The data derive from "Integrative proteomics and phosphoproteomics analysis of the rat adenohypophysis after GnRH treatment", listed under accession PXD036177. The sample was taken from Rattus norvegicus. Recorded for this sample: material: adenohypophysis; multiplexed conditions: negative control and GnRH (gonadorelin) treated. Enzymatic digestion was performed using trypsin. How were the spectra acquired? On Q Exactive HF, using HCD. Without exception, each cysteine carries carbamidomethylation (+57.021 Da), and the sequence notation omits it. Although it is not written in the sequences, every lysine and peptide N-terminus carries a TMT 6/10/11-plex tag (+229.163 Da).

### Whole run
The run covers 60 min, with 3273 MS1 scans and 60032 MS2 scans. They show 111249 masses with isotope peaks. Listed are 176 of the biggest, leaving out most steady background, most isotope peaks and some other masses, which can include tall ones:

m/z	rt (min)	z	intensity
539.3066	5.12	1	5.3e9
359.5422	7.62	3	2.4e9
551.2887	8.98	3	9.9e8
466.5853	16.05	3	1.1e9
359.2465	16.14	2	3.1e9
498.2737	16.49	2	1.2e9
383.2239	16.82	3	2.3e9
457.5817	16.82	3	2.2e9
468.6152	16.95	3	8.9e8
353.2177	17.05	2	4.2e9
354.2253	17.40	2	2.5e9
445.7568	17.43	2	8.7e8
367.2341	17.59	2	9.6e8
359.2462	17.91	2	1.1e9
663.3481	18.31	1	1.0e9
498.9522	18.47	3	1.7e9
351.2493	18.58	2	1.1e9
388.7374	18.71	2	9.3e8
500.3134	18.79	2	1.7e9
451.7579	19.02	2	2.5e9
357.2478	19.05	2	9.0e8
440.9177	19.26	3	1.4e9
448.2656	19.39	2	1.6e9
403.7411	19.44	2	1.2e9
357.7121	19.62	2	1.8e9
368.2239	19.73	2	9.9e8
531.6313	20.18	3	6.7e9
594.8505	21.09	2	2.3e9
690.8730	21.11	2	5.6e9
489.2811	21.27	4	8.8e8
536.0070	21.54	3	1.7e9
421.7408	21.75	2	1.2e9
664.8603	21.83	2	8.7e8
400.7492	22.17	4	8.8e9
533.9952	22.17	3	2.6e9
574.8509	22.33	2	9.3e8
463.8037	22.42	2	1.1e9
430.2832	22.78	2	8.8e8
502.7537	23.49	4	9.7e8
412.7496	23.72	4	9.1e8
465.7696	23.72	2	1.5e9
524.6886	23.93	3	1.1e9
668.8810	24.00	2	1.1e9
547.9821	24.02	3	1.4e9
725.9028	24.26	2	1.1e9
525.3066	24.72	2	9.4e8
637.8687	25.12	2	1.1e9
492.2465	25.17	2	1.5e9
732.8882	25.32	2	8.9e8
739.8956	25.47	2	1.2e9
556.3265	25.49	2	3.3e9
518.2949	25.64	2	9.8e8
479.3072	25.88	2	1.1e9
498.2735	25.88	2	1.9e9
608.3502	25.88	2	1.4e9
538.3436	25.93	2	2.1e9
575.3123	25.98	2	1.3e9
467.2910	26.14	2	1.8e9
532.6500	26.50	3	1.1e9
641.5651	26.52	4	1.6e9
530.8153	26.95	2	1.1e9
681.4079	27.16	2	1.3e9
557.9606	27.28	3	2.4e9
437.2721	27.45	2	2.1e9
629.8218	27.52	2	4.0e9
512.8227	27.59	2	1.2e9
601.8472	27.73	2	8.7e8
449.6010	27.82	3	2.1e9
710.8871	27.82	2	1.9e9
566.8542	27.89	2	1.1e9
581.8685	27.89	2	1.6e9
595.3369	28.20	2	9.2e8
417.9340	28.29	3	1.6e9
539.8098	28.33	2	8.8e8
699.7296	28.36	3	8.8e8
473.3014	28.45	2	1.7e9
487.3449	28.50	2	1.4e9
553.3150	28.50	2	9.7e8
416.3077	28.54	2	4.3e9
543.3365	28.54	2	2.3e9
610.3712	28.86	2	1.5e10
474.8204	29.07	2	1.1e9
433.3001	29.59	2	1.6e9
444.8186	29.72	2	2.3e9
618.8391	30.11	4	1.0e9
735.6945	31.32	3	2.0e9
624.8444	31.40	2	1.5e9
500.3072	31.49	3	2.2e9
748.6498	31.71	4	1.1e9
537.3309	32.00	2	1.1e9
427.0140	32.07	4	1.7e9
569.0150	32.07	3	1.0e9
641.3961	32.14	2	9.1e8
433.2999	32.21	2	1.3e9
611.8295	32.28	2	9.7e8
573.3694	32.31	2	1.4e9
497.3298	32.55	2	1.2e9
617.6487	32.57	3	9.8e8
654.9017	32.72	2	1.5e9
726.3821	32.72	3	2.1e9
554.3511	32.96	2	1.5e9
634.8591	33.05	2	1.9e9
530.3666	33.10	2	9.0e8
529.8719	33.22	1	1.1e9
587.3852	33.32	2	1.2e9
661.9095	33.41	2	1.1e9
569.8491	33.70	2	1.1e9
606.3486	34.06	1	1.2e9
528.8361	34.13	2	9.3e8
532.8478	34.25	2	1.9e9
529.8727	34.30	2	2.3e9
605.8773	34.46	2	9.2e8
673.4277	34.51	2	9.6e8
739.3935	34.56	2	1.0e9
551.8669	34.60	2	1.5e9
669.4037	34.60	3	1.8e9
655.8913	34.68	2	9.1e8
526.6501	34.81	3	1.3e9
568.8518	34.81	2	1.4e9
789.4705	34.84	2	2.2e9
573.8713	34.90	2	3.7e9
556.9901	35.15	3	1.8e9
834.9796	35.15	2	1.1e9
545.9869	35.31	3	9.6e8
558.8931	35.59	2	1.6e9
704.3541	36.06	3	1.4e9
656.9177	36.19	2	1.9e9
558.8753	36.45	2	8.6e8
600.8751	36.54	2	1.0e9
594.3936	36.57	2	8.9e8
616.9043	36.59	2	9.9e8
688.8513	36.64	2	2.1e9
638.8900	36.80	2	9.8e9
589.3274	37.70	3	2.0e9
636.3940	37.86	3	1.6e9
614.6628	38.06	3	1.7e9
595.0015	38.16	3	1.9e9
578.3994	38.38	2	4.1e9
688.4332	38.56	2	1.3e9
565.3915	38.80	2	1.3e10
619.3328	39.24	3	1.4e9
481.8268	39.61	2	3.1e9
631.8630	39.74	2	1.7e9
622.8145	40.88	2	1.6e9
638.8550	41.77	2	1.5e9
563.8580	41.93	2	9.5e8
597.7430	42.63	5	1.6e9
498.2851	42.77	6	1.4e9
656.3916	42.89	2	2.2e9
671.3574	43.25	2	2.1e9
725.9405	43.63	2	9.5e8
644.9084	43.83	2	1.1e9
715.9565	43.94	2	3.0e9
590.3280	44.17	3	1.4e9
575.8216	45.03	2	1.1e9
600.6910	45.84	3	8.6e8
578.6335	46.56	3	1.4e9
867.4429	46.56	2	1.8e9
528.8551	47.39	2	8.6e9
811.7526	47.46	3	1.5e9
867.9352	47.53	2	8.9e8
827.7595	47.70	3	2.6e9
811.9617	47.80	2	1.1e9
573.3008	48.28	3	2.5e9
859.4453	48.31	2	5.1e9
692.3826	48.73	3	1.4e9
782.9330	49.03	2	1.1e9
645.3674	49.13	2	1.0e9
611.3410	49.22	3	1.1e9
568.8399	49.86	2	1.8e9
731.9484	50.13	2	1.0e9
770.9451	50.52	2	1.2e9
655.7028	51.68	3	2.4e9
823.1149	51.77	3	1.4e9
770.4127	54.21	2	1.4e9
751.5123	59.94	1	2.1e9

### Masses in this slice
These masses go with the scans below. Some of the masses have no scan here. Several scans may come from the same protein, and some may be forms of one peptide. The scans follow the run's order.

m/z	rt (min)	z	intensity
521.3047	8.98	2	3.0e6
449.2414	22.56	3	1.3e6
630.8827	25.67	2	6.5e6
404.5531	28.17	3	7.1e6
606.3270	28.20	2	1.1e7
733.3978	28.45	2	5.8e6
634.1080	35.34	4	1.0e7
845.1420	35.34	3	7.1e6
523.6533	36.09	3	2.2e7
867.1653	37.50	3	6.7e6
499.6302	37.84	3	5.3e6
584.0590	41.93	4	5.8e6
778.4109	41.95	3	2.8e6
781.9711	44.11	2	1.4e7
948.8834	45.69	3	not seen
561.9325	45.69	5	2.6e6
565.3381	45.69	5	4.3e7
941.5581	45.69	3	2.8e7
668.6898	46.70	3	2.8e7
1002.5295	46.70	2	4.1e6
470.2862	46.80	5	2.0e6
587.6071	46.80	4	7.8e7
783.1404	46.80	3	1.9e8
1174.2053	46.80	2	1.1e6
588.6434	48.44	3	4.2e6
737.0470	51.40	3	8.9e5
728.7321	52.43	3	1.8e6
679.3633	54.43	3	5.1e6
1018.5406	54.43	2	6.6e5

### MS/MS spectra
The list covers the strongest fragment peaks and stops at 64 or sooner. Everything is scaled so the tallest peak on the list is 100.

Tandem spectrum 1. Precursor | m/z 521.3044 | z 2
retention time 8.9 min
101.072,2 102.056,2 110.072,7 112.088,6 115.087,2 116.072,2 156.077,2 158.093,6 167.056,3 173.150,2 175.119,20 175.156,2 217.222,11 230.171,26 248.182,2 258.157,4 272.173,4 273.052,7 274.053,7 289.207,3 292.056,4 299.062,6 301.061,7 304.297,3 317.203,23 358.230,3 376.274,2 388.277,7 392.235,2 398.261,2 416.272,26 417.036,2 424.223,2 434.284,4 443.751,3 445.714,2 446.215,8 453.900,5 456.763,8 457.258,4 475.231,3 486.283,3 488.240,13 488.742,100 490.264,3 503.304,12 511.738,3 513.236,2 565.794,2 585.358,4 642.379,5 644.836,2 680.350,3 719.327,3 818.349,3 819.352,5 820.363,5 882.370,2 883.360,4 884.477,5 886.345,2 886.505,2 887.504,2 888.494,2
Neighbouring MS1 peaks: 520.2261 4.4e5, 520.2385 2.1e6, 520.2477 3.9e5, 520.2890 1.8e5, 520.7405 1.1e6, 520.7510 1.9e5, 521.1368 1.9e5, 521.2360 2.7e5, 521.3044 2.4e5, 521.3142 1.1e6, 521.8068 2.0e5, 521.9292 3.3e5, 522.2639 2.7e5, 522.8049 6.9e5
Candidate peptides:
#1 QQVGPQR | likely
From: Methyl-CpG binding domain protein 1 (Cfap53, F1M6S6), if the peptide is right
Peak identities:
- 101.072: immonium Q
- 112.088: immonium R-17
- 158.093: y1-17
- 175.119: y1
- 230.171: tag ion
- 358.230: b1
- 457.258: y4
- 585.358: b3
- 642.379: b4

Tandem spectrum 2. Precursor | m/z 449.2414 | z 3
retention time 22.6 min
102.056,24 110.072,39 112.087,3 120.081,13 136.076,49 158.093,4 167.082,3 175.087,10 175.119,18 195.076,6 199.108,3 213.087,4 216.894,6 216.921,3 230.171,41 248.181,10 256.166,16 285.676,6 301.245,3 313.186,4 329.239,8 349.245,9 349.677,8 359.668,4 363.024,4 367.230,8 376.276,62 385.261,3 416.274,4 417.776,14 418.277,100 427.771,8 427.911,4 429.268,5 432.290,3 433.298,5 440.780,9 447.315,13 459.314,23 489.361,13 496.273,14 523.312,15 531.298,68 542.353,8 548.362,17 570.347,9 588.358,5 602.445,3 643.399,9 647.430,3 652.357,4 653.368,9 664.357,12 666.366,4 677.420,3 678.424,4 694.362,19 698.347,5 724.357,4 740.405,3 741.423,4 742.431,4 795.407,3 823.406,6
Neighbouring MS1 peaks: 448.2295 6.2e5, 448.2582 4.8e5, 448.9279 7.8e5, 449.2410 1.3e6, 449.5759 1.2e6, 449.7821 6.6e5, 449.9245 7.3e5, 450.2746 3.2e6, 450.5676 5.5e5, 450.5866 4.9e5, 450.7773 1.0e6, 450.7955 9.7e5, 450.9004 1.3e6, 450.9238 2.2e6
Candidate peptides:
#1 VSDYEM[Oxidation]K | confident
From: Proliferating cell nuclear antigen (Pcna, P04961)
Peak identities:
- 102.056: immonium E
- 136.076: immonium Y
- 230.171: tag ion
- 301.245: a1
- 329.239: b1
- 376.276: y1
- 416.274: b2
- 427.911: precursor-64^3
- 459.314: y2-64
- 523.312: y2
- 531.298: b3
- 588.358: y3-64
- 652.357: y3
- 666.366: a4
- 694.362: b4
- 795.407: a5
- 823.406: b5

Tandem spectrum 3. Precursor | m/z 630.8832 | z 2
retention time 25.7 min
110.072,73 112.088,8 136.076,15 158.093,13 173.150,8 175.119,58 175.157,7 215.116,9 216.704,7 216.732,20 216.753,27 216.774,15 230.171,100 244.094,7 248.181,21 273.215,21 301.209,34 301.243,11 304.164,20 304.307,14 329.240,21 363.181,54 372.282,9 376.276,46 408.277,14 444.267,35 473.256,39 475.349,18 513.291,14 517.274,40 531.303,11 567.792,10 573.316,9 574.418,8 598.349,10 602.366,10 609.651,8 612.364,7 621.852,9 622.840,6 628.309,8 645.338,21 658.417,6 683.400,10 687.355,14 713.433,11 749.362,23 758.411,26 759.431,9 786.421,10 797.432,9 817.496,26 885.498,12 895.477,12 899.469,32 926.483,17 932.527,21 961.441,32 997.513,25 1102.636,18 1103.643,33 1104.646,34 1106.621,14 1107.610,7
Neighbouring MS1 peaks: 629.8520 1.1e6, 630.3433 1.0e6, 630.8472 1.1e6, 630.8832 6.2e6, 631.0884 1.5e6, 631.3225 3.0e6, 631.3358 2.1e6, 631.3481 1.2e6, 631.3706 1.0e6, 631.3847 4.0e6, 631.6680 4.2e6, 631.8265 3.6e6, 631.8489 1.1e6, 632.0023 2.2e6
Candidate peptides:
#1 VDGGEVVK | confident
From: Dedicator of cyto-kinesis 1 (Dock1, A0ABK0LYE1)
Peak identities:
- 230.171: tag ion
- 301.243: a1
- 329.240: b1
- 376.276: y1
- 444.267: b2
- 475.349: y2
- 574.418: y3
- 687.355: b5
- 786.421: b6
- 817.496: y6
- 885.498: b7
- 932.527: y7
Likely co-fragmented peptide: QDPLNEAHLQPTSGR, 3+, precursor 631.33. Ions: y1 175.119, b2 473.256, y5 517.274, y6 645.338, b4 683.400, y8 895.477, b6 926.483

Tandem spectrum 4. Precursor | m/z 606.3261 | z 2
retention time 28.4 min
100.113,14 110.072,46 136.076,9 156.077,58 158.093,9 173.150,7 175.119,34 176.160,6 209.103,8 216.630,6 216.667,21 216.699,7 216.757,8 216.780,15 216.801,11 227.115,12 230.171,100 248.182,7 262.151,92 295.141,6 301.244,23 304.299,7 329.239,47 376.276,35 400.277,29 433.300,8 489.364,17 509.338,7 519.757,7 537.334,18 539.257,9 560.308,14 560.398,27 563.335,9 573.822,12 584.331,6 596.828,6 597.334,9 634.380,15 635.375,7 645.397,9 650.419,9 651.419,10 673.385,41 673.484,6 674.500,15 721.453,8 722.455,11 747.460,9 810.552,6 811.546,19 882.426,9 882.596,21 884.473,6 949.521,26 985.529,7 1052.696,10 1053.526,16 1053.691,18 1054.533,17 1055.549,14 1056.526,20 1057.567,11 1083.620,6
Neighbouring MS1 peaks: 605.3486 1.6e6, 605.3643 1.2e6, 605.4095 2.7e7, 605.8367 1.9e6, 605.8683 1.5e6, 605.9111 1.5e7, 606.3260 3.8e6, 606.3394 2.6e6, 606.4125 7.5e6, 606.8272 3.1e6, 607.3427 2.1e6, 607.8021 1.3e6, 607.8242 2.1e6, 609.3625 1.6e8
Candidate peptides:
#1 CLGIPNTAH | confident
From: Splicing factor 3a, subunit 3 (Sf3a3, Q4KLI7)
Peak identities:
- 110.072: immonium H
- 156.077: y1
- 209.103: y2-18
- 227.115: y2
- 230.171: tag ion
- 539.257: y5
- 560.308: b3
- 645.397: a4
- 673.385: b4
- 884.473: b6
- 985.529: b7

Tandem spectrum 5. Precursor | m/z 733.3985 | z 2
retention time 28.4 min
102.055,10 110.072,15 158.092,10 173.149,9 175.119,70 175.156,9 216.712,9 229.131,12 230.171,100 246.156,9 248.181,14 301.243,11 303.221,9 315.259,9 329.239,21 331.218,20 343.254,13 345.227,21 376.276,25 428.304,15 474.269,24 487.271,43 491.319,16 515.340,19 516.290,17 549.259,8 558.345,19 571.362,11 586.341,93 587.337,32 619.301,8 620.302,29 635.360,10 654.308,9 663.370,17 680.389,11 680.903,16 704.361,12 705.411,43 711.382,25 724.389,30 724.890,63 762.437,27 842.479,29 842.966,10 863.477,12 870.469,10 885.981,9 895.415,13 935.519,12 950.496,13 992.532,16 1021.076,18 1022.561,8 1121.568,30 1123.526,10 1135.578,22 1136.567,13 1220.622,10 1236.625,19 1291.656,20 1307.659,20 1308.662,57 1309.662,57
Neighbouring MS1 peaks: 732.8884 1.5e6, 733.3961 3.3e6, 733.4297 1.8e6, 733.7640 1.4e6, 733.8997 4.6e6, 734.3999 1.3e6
Candidate peptides:
#1 TGQFVTEEVAR | confident
From: Saccharopine dehydrogenase-like oxidoreductase (Sccpdh, Q6AY30)
Peak identities:
- 102.055: immonium E
- 158.092: y1-17
- 175.119: y1
- 229.131: y2-17
- 230.171: tag ion
- 246.156: y2
- 303.221: a1
- 331.218: b1
- 345.227: y3
- 474.269: y4
- 516.290: b3
- 663.370: b4
- 704.361: y6
- 724.389: precursor-18^2
- 724.890: precursor-17^2
- 762.437: b5
- 863.477: b6
- 950.496: y8
- 992.532: b7
- 1121.568: b8
- 1135.578: y10
- 1220.622: b9
- 1291.656: b10

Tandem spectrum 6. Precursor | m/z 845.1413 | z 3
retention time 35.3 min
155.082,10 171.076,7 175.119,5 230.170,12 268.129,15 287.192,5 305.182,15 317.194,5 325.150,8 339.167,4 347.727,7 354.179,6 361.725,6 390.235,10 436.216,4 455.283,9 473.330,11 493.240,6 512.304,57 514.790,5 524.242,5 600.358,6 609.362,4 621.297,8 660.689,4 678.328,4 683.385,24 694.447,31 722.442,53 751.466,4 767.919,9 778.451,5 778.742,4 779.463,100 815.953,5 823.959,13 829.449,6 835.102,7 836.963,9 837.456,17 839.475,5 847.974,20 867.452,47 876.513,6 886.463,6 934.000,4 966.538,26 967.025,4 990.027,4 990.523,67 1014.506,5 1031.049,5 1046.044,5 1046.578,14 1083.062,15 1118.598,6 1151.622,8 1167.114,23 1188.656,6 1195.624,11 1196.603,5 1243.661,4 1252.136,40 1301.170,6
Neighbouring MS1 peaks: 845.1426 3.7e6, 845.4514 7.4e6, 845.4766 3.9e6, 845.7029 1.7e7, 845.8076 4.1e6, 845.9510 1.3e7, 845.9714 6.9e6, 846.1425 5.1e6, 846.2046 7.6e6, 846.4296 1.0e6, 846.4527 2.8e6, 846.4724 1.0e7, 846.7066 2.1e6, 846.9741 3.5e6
Candidate peptides:
#1 GVVDCKPGEASVFQQPK | probable
From: Exocyst complex component 2 (Exoc2, O54921)
Peak identities:
- 230.170: tag ion
- 287.192: b1
- 473.330: y2
- 600.358: b4
- 829.449: b12^2
- 839.475: precursor-17^3
- 876.513: y5
- 967.025: b14^2
- 1031.049: b15^2

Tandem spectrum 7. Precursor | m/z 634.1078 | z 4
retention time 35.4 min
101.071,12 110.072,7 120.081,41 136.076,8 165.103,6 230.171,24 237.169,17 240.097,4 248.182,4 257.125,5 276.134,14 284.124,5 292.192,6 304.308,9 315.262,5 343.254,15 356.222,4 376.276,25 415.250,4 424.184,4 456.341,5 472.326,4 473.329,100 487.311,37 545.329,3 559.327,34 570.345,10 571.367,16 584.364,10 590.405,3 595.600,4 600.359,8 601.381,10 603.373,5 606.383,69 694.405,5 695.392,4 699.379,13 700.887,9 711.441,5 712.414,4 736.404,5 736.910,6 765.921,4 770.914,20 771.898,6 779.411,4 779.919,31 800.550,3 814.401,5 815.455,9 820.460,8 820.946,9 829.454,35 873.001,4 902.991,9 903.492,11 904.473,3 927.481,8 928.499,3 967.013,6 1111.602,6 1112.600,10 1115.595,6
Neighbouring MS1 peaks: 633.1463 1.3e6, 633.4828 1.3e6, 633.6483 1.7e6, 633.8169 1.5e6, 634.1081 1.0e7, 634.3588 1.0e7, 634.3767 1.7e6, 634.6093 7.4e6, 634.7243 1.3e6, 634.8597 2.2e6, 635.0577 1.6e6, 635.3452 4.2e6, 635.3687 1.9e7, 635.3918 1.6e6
The same neutral mass as scan 6, at another charge and at about the same time. The peaks in common include that scan's b4, b12^2, b14^2 and y2.
Candidate peptides:
#1 GVVDCKPGEASVFQQPK | confident
From: Exocyst complex component 2 (Exoc2, O54921)
Peak identities:
- 101.071: immonium Q
- 120.081: immonium F
- 230.171: tag ion
- 237.169: y2^2
- 257.125: internal-QQ
- 276.134: internal-FQ
- 284.124: internal-PGE
- 376.276: y1
- 473.329: y2
- 559.327: b6^2
- 584.364: y3-17
- 600.359: b4
- 700.887: b9^2
- 711.441: y4-18
- 712.414: y4-17
- 736.404: b10^2
- 736.910: b10^2 M+1
- 770.914: b11-18^2
- 779.919: b11^2
- 820.946: b12-17^2
- 829.454: b12^2
- 902.991: b13^2
- 903.492: b13^2 M+1
- 967.013: b14^2
- 1115.595: y16-17^2

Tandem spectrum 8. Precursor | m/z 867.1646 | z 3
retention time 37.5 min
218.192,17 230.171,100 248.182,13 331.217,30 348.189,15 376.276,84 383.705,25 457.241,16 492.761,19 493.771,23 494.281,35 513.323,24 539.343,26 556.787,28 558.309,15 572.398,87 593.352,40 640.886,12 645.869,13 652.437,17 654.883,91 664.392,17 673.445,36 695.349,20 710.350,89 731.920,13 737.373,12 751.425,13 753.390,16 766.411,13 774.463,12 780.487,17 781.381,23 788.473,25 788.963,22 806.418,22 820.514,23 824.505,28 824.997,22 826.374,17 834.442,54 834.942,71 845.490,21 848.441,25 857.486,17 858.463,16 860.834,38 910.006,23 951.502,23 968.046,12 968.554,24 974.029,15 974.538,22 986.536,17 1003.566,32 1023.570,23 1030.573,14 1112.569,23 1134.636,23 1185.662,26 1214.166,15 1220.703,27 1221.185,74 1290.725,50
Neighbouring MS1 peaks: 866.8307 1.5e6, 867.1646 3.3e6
Candidate peptides:
#1 TYVASAEKPGINEQLYK with an M+1 precursor | confident
From: Dedicator of cyto-kinesis 1 (Dock1, A0ABK0LYE1)
Peak identities:
- 230.171: tag ion
- 331.217: b1
- 376.276: y1
- 494.281: b2
- 539.343: y2
- 593.352: b3
- 645.869: y9^2
- 654.883: b8^2
- 664.392: b4
- 731.920: b10^2
- 751.425: b5
- 780.487: y4
- 788.473: b11^2
- 824.505: y10^2
- 845.490: b12^2
- 860.834: precursor-18^3
- 910.006: b13^2
- 951.502: b7
- 968.046: y13^2
- 968.554: y13^2 M+1
- 974.029: b14^2
- 974.538: b14^2 M+1
- 1003.566: y14^2
- 1023.570: y6
- 1030.573: b15^2
- 1134.636: y16^2
- 1290.725: y9

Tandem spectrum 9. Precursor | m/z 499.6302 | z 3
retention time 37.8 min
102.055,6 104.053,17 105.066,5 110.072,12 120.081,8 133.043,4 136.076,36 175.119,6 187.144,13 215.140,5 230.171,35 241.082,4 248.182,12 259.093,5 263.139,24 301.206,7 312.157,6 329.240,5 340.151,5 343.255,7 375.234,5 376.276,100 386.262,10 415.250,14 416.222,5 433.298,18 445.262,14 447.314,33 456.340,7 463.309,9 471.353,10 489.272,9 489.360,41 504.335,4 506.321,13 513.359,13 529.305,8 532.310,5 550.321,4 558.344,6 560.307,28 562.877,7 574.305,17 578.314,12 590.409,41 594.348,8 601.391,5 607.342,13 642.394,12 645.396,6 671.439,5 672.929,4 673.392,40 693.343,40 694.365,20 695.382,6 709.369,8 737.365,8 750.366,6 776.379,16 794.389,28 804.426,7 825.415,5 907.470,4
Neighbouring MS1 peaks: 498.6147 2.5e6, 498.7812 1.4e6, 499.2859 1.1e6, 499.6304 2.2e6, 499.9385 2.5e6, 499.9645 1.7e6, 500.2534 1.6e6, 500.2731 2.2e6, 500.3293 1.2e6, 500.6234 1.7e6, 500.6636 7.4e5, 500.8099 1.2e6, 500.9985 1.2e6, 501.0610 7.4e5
Candidate peptides:
#1 ANYDTLTLK | confident
From: RCG57700, isoform CRA_a (Armh3, A6JHK3)
Peak identities:
- 136.076: immonium Y
- 187.144: internal-TL-28
- 215.140: internal-TL
- 230.171: tag ion
- 301.206: b1
- 376.276: y1
- 415.250: b2
- 471.353: y2-18
- 489.360: y2
- 550.321: a3
- 560.307: b3-18
- 578.314: b3
- 590.409: y3
- 693.343: b4
- 776.379: b5-18
- 794.389: b5
- 907.470: b6

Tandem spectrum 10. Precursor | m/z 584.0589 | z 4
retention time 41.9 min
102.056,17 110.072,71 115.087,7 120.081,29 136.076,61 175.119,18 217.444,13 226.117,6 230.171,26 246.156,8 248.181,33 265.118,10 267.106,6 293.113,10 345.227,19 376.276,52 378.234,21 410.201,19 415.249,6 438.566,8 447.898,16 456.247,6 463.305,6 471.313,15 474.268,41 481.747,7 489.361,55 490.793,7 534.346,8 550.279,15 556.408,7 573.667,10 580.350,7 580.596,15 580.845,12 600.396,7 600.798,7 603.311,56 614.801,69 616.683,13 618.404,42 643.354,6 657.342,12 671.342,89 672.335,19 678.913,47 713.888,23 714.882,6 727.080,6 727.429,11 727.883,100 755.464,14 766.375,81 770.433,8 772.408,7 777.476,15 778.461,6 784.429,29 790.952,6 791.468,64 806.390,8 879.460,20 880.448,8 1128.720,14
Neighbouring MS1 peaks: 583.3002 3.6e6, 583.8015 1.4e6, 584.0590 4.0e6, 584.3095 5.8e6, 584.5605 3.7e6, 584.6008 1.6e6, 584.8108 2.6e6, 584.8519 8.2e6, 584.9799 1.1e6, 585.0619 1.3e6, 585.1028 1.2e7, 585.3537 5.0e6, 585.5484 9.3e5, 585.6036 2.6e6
Candidate peptides:
#1 NAEFDRHELLIYEEVAR | confident
From: MAGUK p55 subfamily member 2 (Mpp2, D3ZAA9)
Peak identities:
- 102.056: immonium E
- 110.072: immonium H
- 120.081: immonium F
- 136.076: immonium Y
- 175.119: y1
- 230.171: tag ion
- 246.156: y2
- 265.118: internal-YE-28
- 293.113: internal-YE
- 345.227: y3
- 410.201: b8^3
- 415.249: b2
- 447.898: b9^3
- 474.268: y4
- 481.747: b6^2
- 550.279: b7^2
- 603.311: y5
- 614.801: b8^2
- 671.342: b9^2
- 727.883: b10^2
- 766.375: y6
- 784.429: b11^2
- 806.390: b5
- 879.460: y7

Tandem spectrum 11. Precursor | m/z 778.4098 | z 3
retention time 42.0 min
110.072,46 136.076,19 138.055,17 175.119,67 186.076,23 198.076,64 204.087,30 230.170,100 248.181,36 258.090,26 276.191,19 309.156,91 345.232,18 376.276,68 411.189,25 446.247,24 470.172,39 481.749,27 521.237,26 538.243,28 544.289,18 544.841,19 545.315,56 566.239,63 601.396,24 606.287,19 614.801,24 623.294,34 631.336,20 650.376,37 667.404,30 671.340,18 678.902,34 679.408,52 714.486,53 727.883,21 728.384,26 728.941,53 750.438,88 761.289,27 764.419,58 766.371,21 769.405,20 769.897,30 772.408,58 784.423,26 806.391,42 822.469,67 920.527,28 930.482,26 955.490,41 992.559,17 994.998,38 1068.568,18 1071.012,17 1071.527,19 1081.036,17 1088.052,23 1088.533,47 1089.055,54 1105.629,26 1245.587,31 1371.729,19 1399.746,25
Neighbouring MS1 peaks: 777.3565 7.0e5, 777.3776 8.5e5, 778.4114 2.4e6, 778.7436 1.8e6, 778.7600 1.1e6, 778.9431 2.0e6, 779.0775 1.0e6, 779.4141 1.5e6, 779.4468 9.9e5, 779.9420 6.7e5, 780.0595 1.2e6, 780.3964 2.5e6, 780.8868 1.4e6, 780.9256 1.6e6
The same neutral mass as scan 10, at another charge and at about the same time. The peaks in common include scan 10's b5, b6^2, b8^2, b9^2, b10^2, b11^2, y1 and y6.
Candidate peptides:
#1 NAEFDRHELLIYEEVAR | confident
From: MAGUK p55 subfamily member 2 (Mpp2, D3ZAA9)
Peak identities:
- 110.072: immonium H
- 136.076: immonium Y
- 175.119: y1
- 230.170: tag ion
- 481.749: b6^2
- 544.289: b3
- 606.287: b8-17^2
- 614.801: b8^2
- 671.340: b9^2
- 727.883: b10^2
- 728.384: b10^2 M+1
- 764.419: y12^2
- 766.371: y6
- 772.408: precursor-18^3
- 784.423: b11^2
- 806.391: b5
- 930.482: b13^2
- 994.998: b14^2
- 1071.527: b16-17^2
- 1105.629: y9
- 1371.729: y11

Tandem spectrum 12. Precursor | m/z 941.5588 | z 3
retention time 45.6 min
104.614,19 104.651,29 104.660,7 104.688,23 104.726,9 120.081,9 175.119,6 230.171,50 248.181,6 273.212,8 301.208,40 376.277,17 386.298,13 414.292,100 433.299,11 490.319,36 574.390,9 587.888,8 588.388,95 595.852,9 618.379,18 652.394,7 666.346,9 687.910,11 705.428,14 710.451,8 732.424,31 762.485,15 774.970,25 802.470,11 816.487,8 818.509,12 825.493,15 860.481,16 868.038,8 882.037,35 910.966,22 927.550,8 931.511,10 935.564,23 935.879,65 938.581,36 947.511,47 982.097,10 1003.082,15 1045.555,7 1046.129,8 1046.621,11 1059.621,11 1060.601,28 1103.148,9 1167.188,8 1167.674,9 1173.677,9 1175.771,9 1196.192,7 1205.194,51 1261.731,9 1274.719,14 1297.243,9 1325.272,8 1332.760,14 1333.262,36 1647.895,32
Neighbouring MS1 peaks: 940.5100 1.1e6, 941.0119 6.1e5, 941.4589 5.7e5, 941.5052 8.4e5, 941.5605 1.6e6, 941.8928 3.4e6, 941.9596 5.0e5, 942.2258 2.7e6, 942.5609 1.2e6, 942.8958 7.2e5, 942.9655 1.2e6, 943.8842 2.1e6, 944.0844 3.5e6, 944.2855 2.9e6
Candidate peptides:
#1 ALPGHLKPFETLLSQNQGGK | confident
From: Glutathione S-transferase P (Gstp1, P04906)
Peak identities:
- 120.081: immonium F
- 230.171: tag ion
- 273.212: a1
- 301.208: b1
- 376.277: y1
- 386.298: a2
- 414.292: b2
- 433.299: y2
- 490.319: y3
- 588.388: b7^2
- 618.379: y4
- 705.428: b5
- 710.451: b9^2
- 732.424: y5
- 762.485: internal-PGHLK
- 774.970: b10^2
- 816.487: b11-18^2
- 818.509: b6
- 825.493: b11^2
- 860.481: y6
- 882.037: b12^2
- 935.564: precursor-18^3
- 935.879: precursor-17^3
- 938.581: b13^2
- 947.511: y7
- 982.097: b14^2
- 1003.082: y14^2
- 1046.129: b15^2
- 1059.621: y15^2
- 1060.601: y8
- 1103.148: b16^2
- 1167.188: b17^2
- 1173.677: y9
- 1175.771: b7
- 1196.192: y18-18^2
- 1205.194: y18^2
- 1261.731: y19^2
- 1274.719: y10
- 1647.895: y13

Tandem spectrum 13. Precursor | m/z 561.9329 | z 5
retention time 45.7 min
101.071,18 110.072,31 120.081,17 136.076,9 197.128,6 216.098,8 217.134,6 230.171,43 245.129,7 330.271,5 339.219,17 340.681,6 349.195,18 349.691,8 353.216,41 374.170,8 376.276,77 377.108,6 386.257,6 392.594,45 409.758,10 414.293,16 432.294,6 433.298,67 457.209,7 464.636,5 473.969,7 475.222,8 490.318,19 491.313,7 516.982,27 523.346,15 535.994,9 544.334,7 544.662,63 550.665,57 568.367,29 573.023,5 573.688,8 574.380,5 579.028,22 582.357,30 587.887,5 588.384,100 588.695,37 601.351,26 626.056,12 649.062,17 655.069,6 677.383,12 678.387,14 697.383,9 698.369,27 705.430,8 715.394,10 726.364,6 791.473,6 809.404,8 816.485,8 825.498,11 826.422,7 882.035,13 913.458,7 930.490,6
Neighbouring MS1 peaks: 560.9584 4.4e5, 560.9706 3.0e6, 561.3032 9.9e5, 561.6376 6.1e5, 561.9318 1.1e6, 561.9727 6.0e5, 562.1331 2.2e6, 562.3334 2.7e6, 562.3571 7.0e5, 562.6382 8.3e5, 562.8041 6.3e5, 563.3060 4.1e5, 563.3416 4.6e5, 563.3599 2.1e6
Candidate peptides:
#1 ALPGHLKPFETLLSQNQ[Ammonia-loss]GGK | possible
#2 ALPGHLKPFETLLSQN[Ammonia-loss]QGGK | unlikely
The peaks do not settle the modification site.
From: Glutathione S-transferase P (Gstp1, P04906), if the peptide is right
Peak identities, assuming the first:
- 101.071: immonium Q
- 110.072: immonium H
- 120.081: immonium F
- 216.098: internal-SQ
- 217.134: internal-PF-28
- 230.171: tag ion
- 245.129: internal-PF
- 349.691: y5-17^2
- 353.216: b5^2
- 374.170: internal-PFE
- 376.276: y1
- 392.594: b7^3
- 409.758: b6^2
- 414.293: b2
- 433.298: y2
- 473.969: b9^3
- 475.222: internal-PFET
- 490.318: y3
- 516.982: b10^3
- 550.665: b11^3
- 568.367: b4
- 588.384: b7^2
- 601.351: y4
- 626.056: b13^3
- 655.069: b14^3
- 698.369: y5-17
- 705.430: b5
- 715.394: y5
- 816.485: b11-18^2
- 825.498: b11^2
- 826.422: y6-17
- 882.035: b12^2
- 913.458: y7-17
- 930.490: y7

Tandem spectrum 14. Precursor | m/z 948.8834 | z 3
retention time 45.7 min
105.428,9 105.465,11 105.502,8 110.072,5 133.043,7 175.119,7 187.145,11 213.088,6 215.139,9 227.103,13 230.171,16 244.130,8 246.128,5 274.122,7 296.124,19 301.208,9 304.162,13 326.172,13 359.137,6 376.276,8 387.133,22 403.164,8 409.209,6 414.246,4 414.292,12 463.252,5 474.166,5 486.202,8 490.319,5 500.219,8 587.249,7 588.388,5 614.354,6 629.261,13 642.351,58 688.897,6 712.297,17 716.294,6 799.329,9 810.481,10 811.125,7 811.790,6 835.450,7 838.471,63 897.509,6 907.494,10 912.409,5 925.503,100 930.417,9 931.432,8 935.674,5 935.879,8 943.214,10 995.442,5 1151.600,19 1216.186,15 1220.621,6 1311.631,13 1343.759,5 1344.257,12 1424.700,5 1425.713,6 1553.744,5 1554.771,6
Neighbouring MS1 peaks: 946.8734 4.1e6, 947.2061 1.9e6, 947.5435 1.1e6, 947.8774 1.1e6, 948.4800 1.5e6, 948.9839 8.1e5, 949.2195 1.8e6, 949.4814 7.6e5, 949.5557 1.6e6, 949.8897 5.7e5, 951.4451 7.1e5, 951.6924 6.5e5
Candidate peptides:
#1 ALPGHLKPFETLLSQNQGGK with a sodium ion in place of a proton (+21.982 Da); the site is not settled | possible
From: Glutathione S-transferase P (Gstp1, P04906), if the peptide is right
Peak identities:
- 110.072: immonium H
- 230.171: tag ion
- 301.208: b1
- 376.276: y1
- 414.292: b2
- 490.319: y3
- 588.388: b7^2
- 811.125: y18^3
- 943.214: precursor-17^3
- 1216.186: y18^2

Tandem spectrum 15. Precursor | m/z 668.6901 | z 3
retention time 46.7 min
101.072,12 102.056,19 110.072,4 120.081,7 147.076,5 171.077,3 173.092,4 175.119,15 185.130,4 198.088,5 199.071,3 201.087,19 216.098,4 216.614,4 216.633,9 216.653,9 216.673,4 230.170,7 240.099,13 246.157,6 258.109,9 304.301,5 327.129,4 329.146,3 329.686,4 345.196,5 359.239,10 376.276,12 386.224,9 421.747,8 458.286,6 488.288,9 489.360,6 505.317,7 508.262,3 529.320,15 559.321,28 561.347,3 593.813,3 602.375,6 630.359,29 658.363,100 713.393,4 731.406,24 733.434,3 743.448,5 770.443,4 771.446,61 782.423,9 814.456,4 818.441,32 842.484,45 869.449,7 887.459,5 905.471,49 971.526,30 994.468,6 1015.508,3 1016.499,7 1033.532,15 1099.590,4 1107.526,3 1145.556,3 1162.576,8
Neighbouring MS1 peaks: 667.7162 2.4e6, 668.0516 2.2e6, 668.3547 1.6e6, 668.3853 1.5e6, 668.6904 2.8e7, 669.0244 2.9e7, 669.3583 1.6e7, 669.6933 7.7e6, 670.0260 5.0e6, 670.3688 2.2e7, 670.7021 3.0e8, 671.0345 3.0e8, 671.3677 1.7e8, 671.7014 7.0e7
Candidate peptides:
#1 DLAELAEQSSTAAELAR | confident
From: MAGUK p55 subfamily member 2 (Mpp2, D3ZAA9)
Peak identities:
- 101.072: immonium Q
- 102.056: immonium E
- 173.092: internal-TA
- 175.119: y1
- 185.130: internal-LA
- 198.088: internal-QS-18
- 201.087: internal-AE
- 216.098: internal-QS
- 230.170: tag ion
- 240.099: internal-EQ-18
- 246.157: y2
- 258.109: internal-EQ
- 329.146: internal-AEQ
- 345.196: b1
- 359.239: y3
- 458.286: b2
- 488.288: y4
- 508.262: y10-18^2
- 529.320: b3
- 559.321: y5
- 630.359: y6
- 658.363: b4
- 713.393: y7-18
- 731.406: y7
- 743.448: a5
- 771.446: b5
- 818.441: y8
- 842.484: b6
- 887.459: y9-18
- 905.471: y9
- 971.526: b7
- 1015.508: y10-18
- 1016.499: y10-17
- 1033.532: y10
- 1099.590: b8
- 1145.556: y11-17
- 1162.576: y11

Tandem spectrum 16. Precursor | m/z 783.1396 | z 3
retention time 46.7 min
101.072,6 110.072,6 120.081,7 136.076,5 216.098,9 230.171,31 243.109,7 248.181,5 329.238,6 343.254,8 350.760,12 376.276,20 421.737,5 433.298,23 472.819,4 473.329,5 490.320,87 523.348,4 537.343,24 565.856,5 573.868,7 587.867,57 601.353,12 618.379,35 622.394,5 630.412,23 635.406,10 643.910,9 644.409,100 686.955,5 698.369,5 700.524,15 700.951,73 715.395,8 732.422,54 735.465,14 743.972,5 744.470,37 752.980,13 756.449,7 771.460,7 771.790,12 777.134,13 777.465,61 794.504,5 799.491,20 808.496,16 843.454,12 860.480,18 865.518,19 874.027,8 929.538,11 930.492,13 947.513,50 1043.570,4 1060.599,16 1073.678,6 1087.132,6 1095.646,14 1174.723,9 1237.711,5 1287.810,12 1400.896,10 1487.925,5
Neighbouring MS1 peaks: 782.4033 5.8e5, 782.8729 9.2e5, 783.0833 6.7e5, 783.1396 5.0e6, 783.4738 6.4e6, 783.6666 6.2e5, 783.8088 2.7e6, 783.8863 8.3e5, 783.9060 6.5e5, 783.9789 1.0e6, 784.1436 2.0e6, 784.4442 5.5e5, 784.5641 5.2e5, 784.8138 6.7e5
Relative to scan 12, this peptide measures about 475.26 Da lighter. Recurring here: scan 12's y1, y2, y3, y4, y5, y6, y7 and y8. Moved by the same mass, divided by the ion's charge: scan 12's b6 to 343.254 (b1 here), b7^2 to 350.760 (b2^2 here), b9^2 to 472.819 (b4^2 here), b10^2 to 537.343 (b5^2 here), b11^2 to 587.867 (b6^2 here).
Candidate peptides:
#1 LKPFETLLSQNQGGK | confident
From: Glutathione S-transferase P (Gstp1, P04906)
Peak identities:
- 101.072: immonium Q
- 120.081: immonium F
- 216.098: internal-SQ
- 230.171: tag ion
- 243.109: internal-QN
- 343.254: b1
- 350.760: b2^2
- 376.276: y1
- 433.298: y2
- 472.819: b4^2
- 490.320: y3
- 537.343: b5^2
- 587.867: b6^2
- 601.353: y4-17
- 618.379: y4
- 635.406: b7-18^2
- 644.409: b7^2
- 700.951: b8^2
- 715.395: y5-17
- 732.422: y5
- 735.465: b9-18^2
- 744.470: b9^2
- 777.134: precursor-18^3
- 777.465: precursor-17^3
- 799.491: b10-18^2
- 808.496: b10^2
- 843.454: y6-17
- 860.480: y6
- 865.518: b11^2
- 930.492: y7-17
- 947.513: y7
- 1043.570: y8-17
- 1060.599: y8
- 1073.678: b5
- 1174.723: b6
- 1287.810: b7
- 1400.896: b8
- 1487.925: b9

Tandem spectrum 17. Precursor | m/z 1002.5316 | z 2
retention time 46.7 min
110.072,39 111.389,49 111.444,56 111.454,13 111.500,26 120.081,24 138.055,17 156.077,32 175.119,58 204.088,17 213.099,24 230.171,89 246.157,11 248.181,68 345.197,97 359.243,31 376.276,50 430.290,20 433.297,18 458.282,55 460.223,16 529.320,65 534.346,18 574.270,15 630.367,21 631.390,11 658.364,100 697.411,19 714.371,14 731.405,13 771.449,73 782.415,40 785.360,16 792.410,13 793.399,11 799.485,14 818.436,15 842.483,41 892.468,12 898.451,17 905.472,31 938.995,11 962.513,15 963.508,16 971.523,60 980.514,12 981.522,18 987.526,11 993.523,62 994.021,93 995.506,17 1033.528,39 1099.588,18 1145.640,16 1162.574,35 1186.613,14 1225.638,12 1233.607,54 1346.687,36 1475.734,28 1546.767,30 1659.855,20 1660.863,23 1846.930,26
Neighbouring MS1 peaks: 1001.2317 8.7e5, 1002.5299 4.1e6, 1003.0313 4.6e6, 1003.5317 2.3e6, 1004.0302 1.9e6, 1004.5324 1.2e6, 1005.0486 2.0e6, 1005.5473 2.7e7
The same neutral mass as scan 15, in a different charge state and at about the same time. Recurring here: scan 15's y2, y3, y6, y7, y8, y9, y10 and y11.
Candidate peptides:
#1 DLAELAEQSSTAAELAR | confident
From: MAGUK p55 subfamily member 2 (Mpp2, D3ZAA9)
Peak identities:
- 175.119: y1
- 230.171: tag ion
- 246.157: y2
- 345.197: b1
- 359.243: y3
- 430.290: a2
- 458.282: b2
- 529.320: b3
- 630.367: y6
- 658.364: b4
- 714.371: y7-17
- 731.405: y7
- 771.449: b5
- 818.436: y8
- 842.483: b6
- 905.472: y9
- 971.523: b7
- 993.523: precursor-18^2
- 994.021: precursor-17^2
- 1033.528: y10
- 1099.588: b8
- 1162.574: y11
- 1186.613: b9
- 1233.607: y12
- 1346.687: y13
- 1475.734: y14
- 1546.767: y15
- 1659.855: y16
- 1660.863: y16 M+1

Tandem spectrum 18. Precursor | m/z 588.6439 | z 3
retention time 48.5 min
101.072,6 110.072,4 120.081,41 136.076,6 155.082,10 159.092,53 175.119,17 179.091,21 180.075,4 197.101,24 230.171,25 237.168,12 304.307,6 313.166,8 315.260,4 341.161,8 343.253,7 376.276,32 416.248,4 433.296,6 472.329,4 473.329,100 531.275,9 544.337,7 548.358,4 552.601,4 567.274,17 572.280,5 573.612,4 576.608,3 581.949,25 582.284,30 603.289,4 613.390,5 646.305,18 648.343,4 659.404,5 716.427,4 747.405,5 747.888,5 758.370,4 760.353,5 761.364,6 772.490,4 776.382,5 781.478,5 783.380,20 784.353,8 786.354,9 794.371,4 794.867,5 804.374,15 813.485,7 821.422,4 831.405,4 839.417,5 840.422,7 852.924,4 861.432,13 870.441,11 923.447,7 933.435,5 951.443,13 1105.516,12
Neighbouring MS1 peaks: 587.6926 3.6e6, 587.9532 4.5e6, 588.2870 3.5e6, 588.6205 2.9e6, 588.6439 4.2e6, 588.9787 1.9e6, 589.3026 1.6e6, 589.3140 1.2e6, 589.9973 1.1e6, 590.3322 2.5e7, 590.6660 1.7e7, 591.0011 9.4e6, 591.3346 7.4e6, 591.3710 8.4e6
Candidate peptides:
#1 WDN[Deamidated]GTFPGWPK | confident
From: Splicing factor 3a, subunit 3 (Sf3a3, Q4KLI7)
Peak identities:
- 120.081: immonium F
- 155.082: internal-PG
- 159.092: immonium W
- 230.171: tag ion
- 237.168: y2^2
- 341.161: internal-PGW
- 376.276: y1
- 416.248: b1
- 473.329: y2
- 531.275: b2
- 646.305: b3
- 659.404: y3
- 716.427: y4
- 776.382: a5
- 804.374: b5
- 813.485: y5
- 923.447: a6
- 933.435: b6-18
- 951.443: b6
- 1105.516: b8

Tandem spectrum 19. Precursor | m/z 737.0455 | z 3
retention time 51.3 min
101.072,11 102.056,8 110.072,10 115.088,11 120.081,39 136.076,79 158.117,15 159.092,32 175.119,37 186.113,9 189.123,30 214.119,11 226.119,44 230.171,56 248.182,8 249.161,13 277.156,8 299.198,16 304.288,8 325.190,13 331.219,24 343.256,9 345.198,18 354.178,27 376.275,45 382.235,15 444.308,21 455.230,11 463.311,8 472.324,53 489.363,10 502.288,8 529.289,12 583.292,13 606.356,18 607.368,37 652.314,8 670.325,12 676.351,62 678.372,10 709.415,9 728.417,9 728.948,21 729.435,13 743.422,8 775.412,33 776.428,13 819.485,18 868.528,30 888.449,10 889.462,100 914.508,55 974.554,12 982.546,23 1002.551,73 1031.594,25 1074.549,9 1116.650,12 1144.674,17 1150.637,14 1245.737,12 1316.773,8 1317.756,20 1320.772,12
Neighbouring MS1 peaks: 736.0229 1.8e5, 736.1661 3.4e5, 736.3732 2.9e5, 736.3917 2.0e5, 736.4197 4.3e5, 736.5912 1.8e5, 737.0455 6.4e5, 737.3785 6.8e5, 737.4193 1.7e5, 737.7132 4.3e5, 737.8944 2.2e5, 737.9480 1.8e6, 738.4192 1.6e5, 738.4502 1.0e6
Candidate peptides:
#1 DPSFVNIPQQTQSWYLG | likely
From: Nuclear factor 1 A-type (Nfia, P09414), if the peptide is right
Peak identities:
- 101.072: immonium Q
- 120.081: immonium F
- 136.076: immonium Y
- 159.092: immonium W
- 189.123: y2
- 230.171: tag ion
- 325.190: internal-NIP
- 345.198: b1
- 354.178: internal-PQQ
- 529.289: b3
- 676.351: b4
- 775.412: b5
- 889.462: b6
- 974.554: a7
- 1002.551: b7

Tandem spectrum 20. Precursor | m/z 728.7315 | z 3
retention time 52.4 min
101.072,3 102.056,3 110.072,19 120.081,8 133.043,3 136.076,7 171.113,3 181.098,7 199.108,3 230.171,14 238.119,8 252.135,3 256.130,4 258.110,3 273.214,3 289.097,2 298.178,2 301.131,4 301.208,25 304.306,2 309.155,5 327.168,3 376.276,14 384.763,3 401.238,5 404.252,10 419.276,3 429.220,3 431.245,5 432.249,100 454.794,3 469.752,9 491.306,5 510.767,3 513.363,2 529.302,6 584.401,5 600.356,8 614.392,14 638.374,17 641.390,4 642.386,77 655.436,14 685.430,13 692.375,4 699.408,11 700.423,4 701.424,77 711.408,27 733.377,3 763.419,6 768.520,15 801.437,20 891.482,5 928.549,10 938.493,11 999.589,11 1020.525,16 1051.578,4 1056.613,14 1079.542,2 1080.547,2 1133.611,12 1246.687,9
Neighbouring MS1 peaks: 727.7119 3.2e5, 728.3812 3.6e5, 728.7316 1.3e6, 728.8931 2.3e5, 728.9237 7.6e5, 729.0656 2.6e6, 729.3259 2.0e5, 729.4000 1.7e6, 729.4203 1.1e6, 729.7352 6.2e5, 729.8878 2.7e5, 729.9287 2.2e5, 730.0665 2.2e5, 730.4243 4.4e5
Candidate peptides:
#1 EQLYQEIIHYFDK | confident
From: Dedicator of cyto-kinesis 1 (Dock1, A0ABK0LYE1)
Peak identities:
- 101.072: immonium Q
- 102.056: immonium E
- 110.072: immonium H
- 120.081: immonium F
- 136.076: immonium Y
- 230.171: tag ion
- 376.276: y1
- 469.752: y5^2
- 491.306: y2
- 600.356: b3
- 638.374: y3
- 692.375: b9^2
- 763.419: b4
- 801.437: y4
- 891.482: b5
- 938.493: y5
- 1020.525: b6
- 1051.578: y6
- 1133.611: b7
- 1246.687: b8

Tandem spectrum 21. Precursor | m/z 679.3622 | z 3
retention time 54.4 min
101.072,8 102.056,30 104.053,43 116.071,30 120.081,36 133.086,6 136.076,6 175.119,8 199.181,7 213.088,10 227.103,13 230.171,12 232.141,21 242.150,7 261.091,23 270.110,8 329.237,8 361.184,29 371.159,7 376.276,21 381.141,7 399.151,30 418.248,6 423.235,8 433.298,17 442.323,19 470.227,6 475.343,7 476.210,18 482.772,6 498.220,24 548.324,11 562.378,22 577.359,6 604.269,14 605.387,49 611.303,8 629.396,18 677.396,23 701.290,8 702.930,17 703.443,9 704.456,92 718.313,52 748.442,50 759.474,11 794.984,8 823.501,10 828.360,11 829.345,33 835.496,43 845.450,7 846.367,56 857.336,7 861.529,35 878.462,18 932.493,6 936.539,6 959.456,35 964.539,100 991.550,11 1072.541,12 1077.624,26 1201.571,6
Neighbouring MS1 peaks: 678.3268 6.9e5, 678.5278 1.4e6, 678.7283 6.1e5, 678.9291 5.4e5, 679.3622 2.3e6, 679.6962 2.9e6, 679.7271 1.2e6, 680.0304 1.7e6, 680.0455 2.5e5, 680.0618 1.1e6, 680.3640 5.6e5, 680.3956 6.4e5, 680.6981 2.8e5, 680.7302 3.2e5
Candidate peptides:
#1 VLYVMELLQNQDEGR | confident
From: Enhancer of mRNA-decapping protein 4 (Edc4, Q3ZAV8)
Peak identities:
- 101.072: immonium Q
- 102.056: immonium E
- 104.053: immonium M
- 136.076: immonium Y
- 175.119: y1
- 230.171: tag ion
- 232.141: y2
- 242.150: internal-LQ
- 261.091: internal-ME
- 329.237: b1
- 361.184: y3
- 442.323: b2
- 476.210: y4
- 604.269: y5
- 605.387: b3
- 701.290: y6-17
- 704.456: b4
- 718.313: y6
- 828.360: y7-18
- 829.345: y7-17
- 835.496: b5
- 846.367: y7
- 936.539: a6
- 959.456: y8
- 964.539: b6
- 1072.541: y9
- 1077.624: b7

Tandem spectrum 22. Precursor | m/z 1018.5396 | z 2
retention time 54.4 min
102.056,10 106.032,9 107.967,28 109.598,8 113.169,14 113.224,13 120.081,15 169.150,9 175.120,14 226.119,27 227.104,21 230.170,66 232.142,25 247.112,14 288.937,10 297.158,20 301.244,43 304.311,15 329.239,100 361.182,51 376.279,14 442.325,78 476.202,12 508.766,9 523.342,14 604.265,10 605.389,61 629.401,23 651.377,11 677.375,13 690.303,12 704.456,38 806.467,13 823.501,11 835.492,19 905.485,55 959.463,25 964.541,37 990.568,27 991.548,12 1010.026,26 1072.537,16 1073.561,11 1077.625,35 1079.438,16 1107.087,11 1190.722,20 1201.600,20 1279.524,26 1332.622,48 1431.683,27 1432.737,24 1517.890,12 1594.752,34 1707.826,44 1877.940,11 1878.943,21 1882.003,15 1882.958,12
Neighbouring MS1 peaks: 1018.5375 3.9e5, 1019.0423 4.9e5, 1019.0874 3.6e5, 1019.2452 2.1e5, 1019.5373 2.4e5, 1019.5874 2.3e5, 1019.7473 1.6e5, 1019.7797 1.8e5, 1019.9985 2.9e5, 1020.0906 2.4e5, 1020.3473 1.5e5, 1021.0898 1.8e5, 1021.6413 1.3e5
Same neutral mass as scan 21, in a different charge state and at about the same time. Recurring here: scan 21's b7, y1, y2, y3, y4, y5, y8 and y9.
Candidate peptides:
#1 VLYVMELLQNQDEGR | confident
From: Enhancer of mRNA-decapping protein 4 (Edc4, Q3ZAV8)
Peak identities:
- 102.056: immonium E
- 175.120: y1
- 230.170: tag ion
- 232.142: y2
- 301.244: a1
- 329.239: b1
- 361.182: y3
- 442.325: b2
- 476.202: y4
- 604.265: y5
- 605.389: b3
- 704.456: b4
- 835.492: b5
- 959.463: y8
- 964.541: b6
- 1010.026: precursor-17^2
- 1072.537: y9
- 1077.625: b7
- 1190.722: b8
- 1201.600: y10
- 1332.622: y11
- 1431.683: y12
- 1594.752: y13
- 1707.826: y14

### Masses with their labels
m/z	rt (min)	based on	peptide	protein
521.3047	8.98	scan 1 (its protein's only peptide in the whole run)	QQVGPQR (uncertain)	Cfap53, if the peptide is right (rests on one peptide)
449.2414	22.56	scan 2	VSDYEM[Oxidation]K	Pcna
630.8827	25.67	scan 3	VDGGEVVK	Dock1
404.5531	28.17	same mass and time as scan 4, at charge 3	CLGIPNTAH	Sf3a3
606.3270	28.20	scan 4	CLGIPNTAH	Sf3a3
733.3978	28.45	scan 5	TGQFVTEEVAR	Sccpdh
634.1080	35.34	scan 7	GVVDCKPGEASVFQQPK	Exoc2
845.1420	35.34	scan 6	GVVDCKPGEASVFQQPK	Exoc2
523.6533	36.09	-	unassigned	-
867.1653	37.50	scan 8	TYVASAEKPGINEQLYK with an M+1 precursor	Dock1
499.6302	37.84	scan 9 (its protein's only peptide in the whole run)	ANYDTLTLK	Armh3 (rests on one peptide)
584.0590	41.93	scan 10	NAEFDRHELLIYEEVAR	Mpp2
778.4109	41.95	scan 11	NAEFDRHELLIYEEVAR	Mpp2
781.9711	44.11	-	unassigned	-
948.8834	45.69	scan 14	ALPGHLKPFETLLSQNQGGK, carrying a sodium ion in place of a proton (+21.982 Da) at an undetermined site (only a guess)	Gstp1, if the peptide is right
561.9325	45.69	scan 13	ALPGHLKPFETLLSQNQ[Ammonia-loss]GGK (only a guess)	Gstp1, if the peptide is right
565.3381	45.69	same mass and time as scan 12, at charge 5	ALPGHLKPFETLLSQNQGGK	Gstp1
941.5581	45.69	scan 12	ALPGHLKPFETLLSQNQGGK	Gstp1
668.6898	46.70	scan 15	DLAELAEQSSTAAELAR	Mpp2
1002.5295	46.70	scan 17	DLAELAEQSSTAAELAR	Mpp2
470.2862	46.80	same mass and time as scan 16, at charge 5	LKPFETLLSQNQGGK	Gstp1
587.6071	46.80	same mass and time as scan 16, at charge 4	LKPFETLLSQNQGGK	Gstp1
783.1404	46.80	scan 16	LKPFETLLSQNQGGK	Gstp1
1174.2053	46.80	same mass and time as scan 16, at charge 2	LKPFETLLSQNQGGK	Gstp1
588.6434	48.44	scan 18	WDN[Deamidated]GTFPGWPK	Sf3a3
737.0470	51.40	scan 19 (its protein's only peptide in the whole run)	DPSFVNIPQQTQSWYLG (uncertain)	Nfia, if the peptide is right (rests on one peptide)
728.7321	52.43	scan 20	EQLYQEIIHYFDK	Dock1
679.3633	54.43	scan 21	VLYVMELLQNQDEGR	Edc4
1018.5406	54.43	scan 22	VLYVMELLQNQDEGR	Edc4

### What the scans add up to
- Scans 3, 8 and 20: 3 peptides of Dedicator of cyto-kinesis 1 (Dock1, A0ABK0LYE1). These scans cover residues 663-670, 742-758 and 1295-1307 of its 1885 residues.
- Scans 4 and 18: 2 peptides of Splicing factor 3a, subunit 3 (Sf3a3, Q4KLI7). These scans cover residues 221-231 and 437-445 of its 501 residues.
- Scans 10, 11, 15 and 17: 2 peptides of MAGUK p55 subfamily member 2 (Mpp2, D3ZAA9). These scans cover residues 77-93 and 328-344 of its 552 residues.
- Scans 12 and 16: 2 peptides of Glutathione S-transferase P (Gstp1, P04906). These scans cover residues 122-141 of its 210 residues. Scans 13 and 14 may belong here too.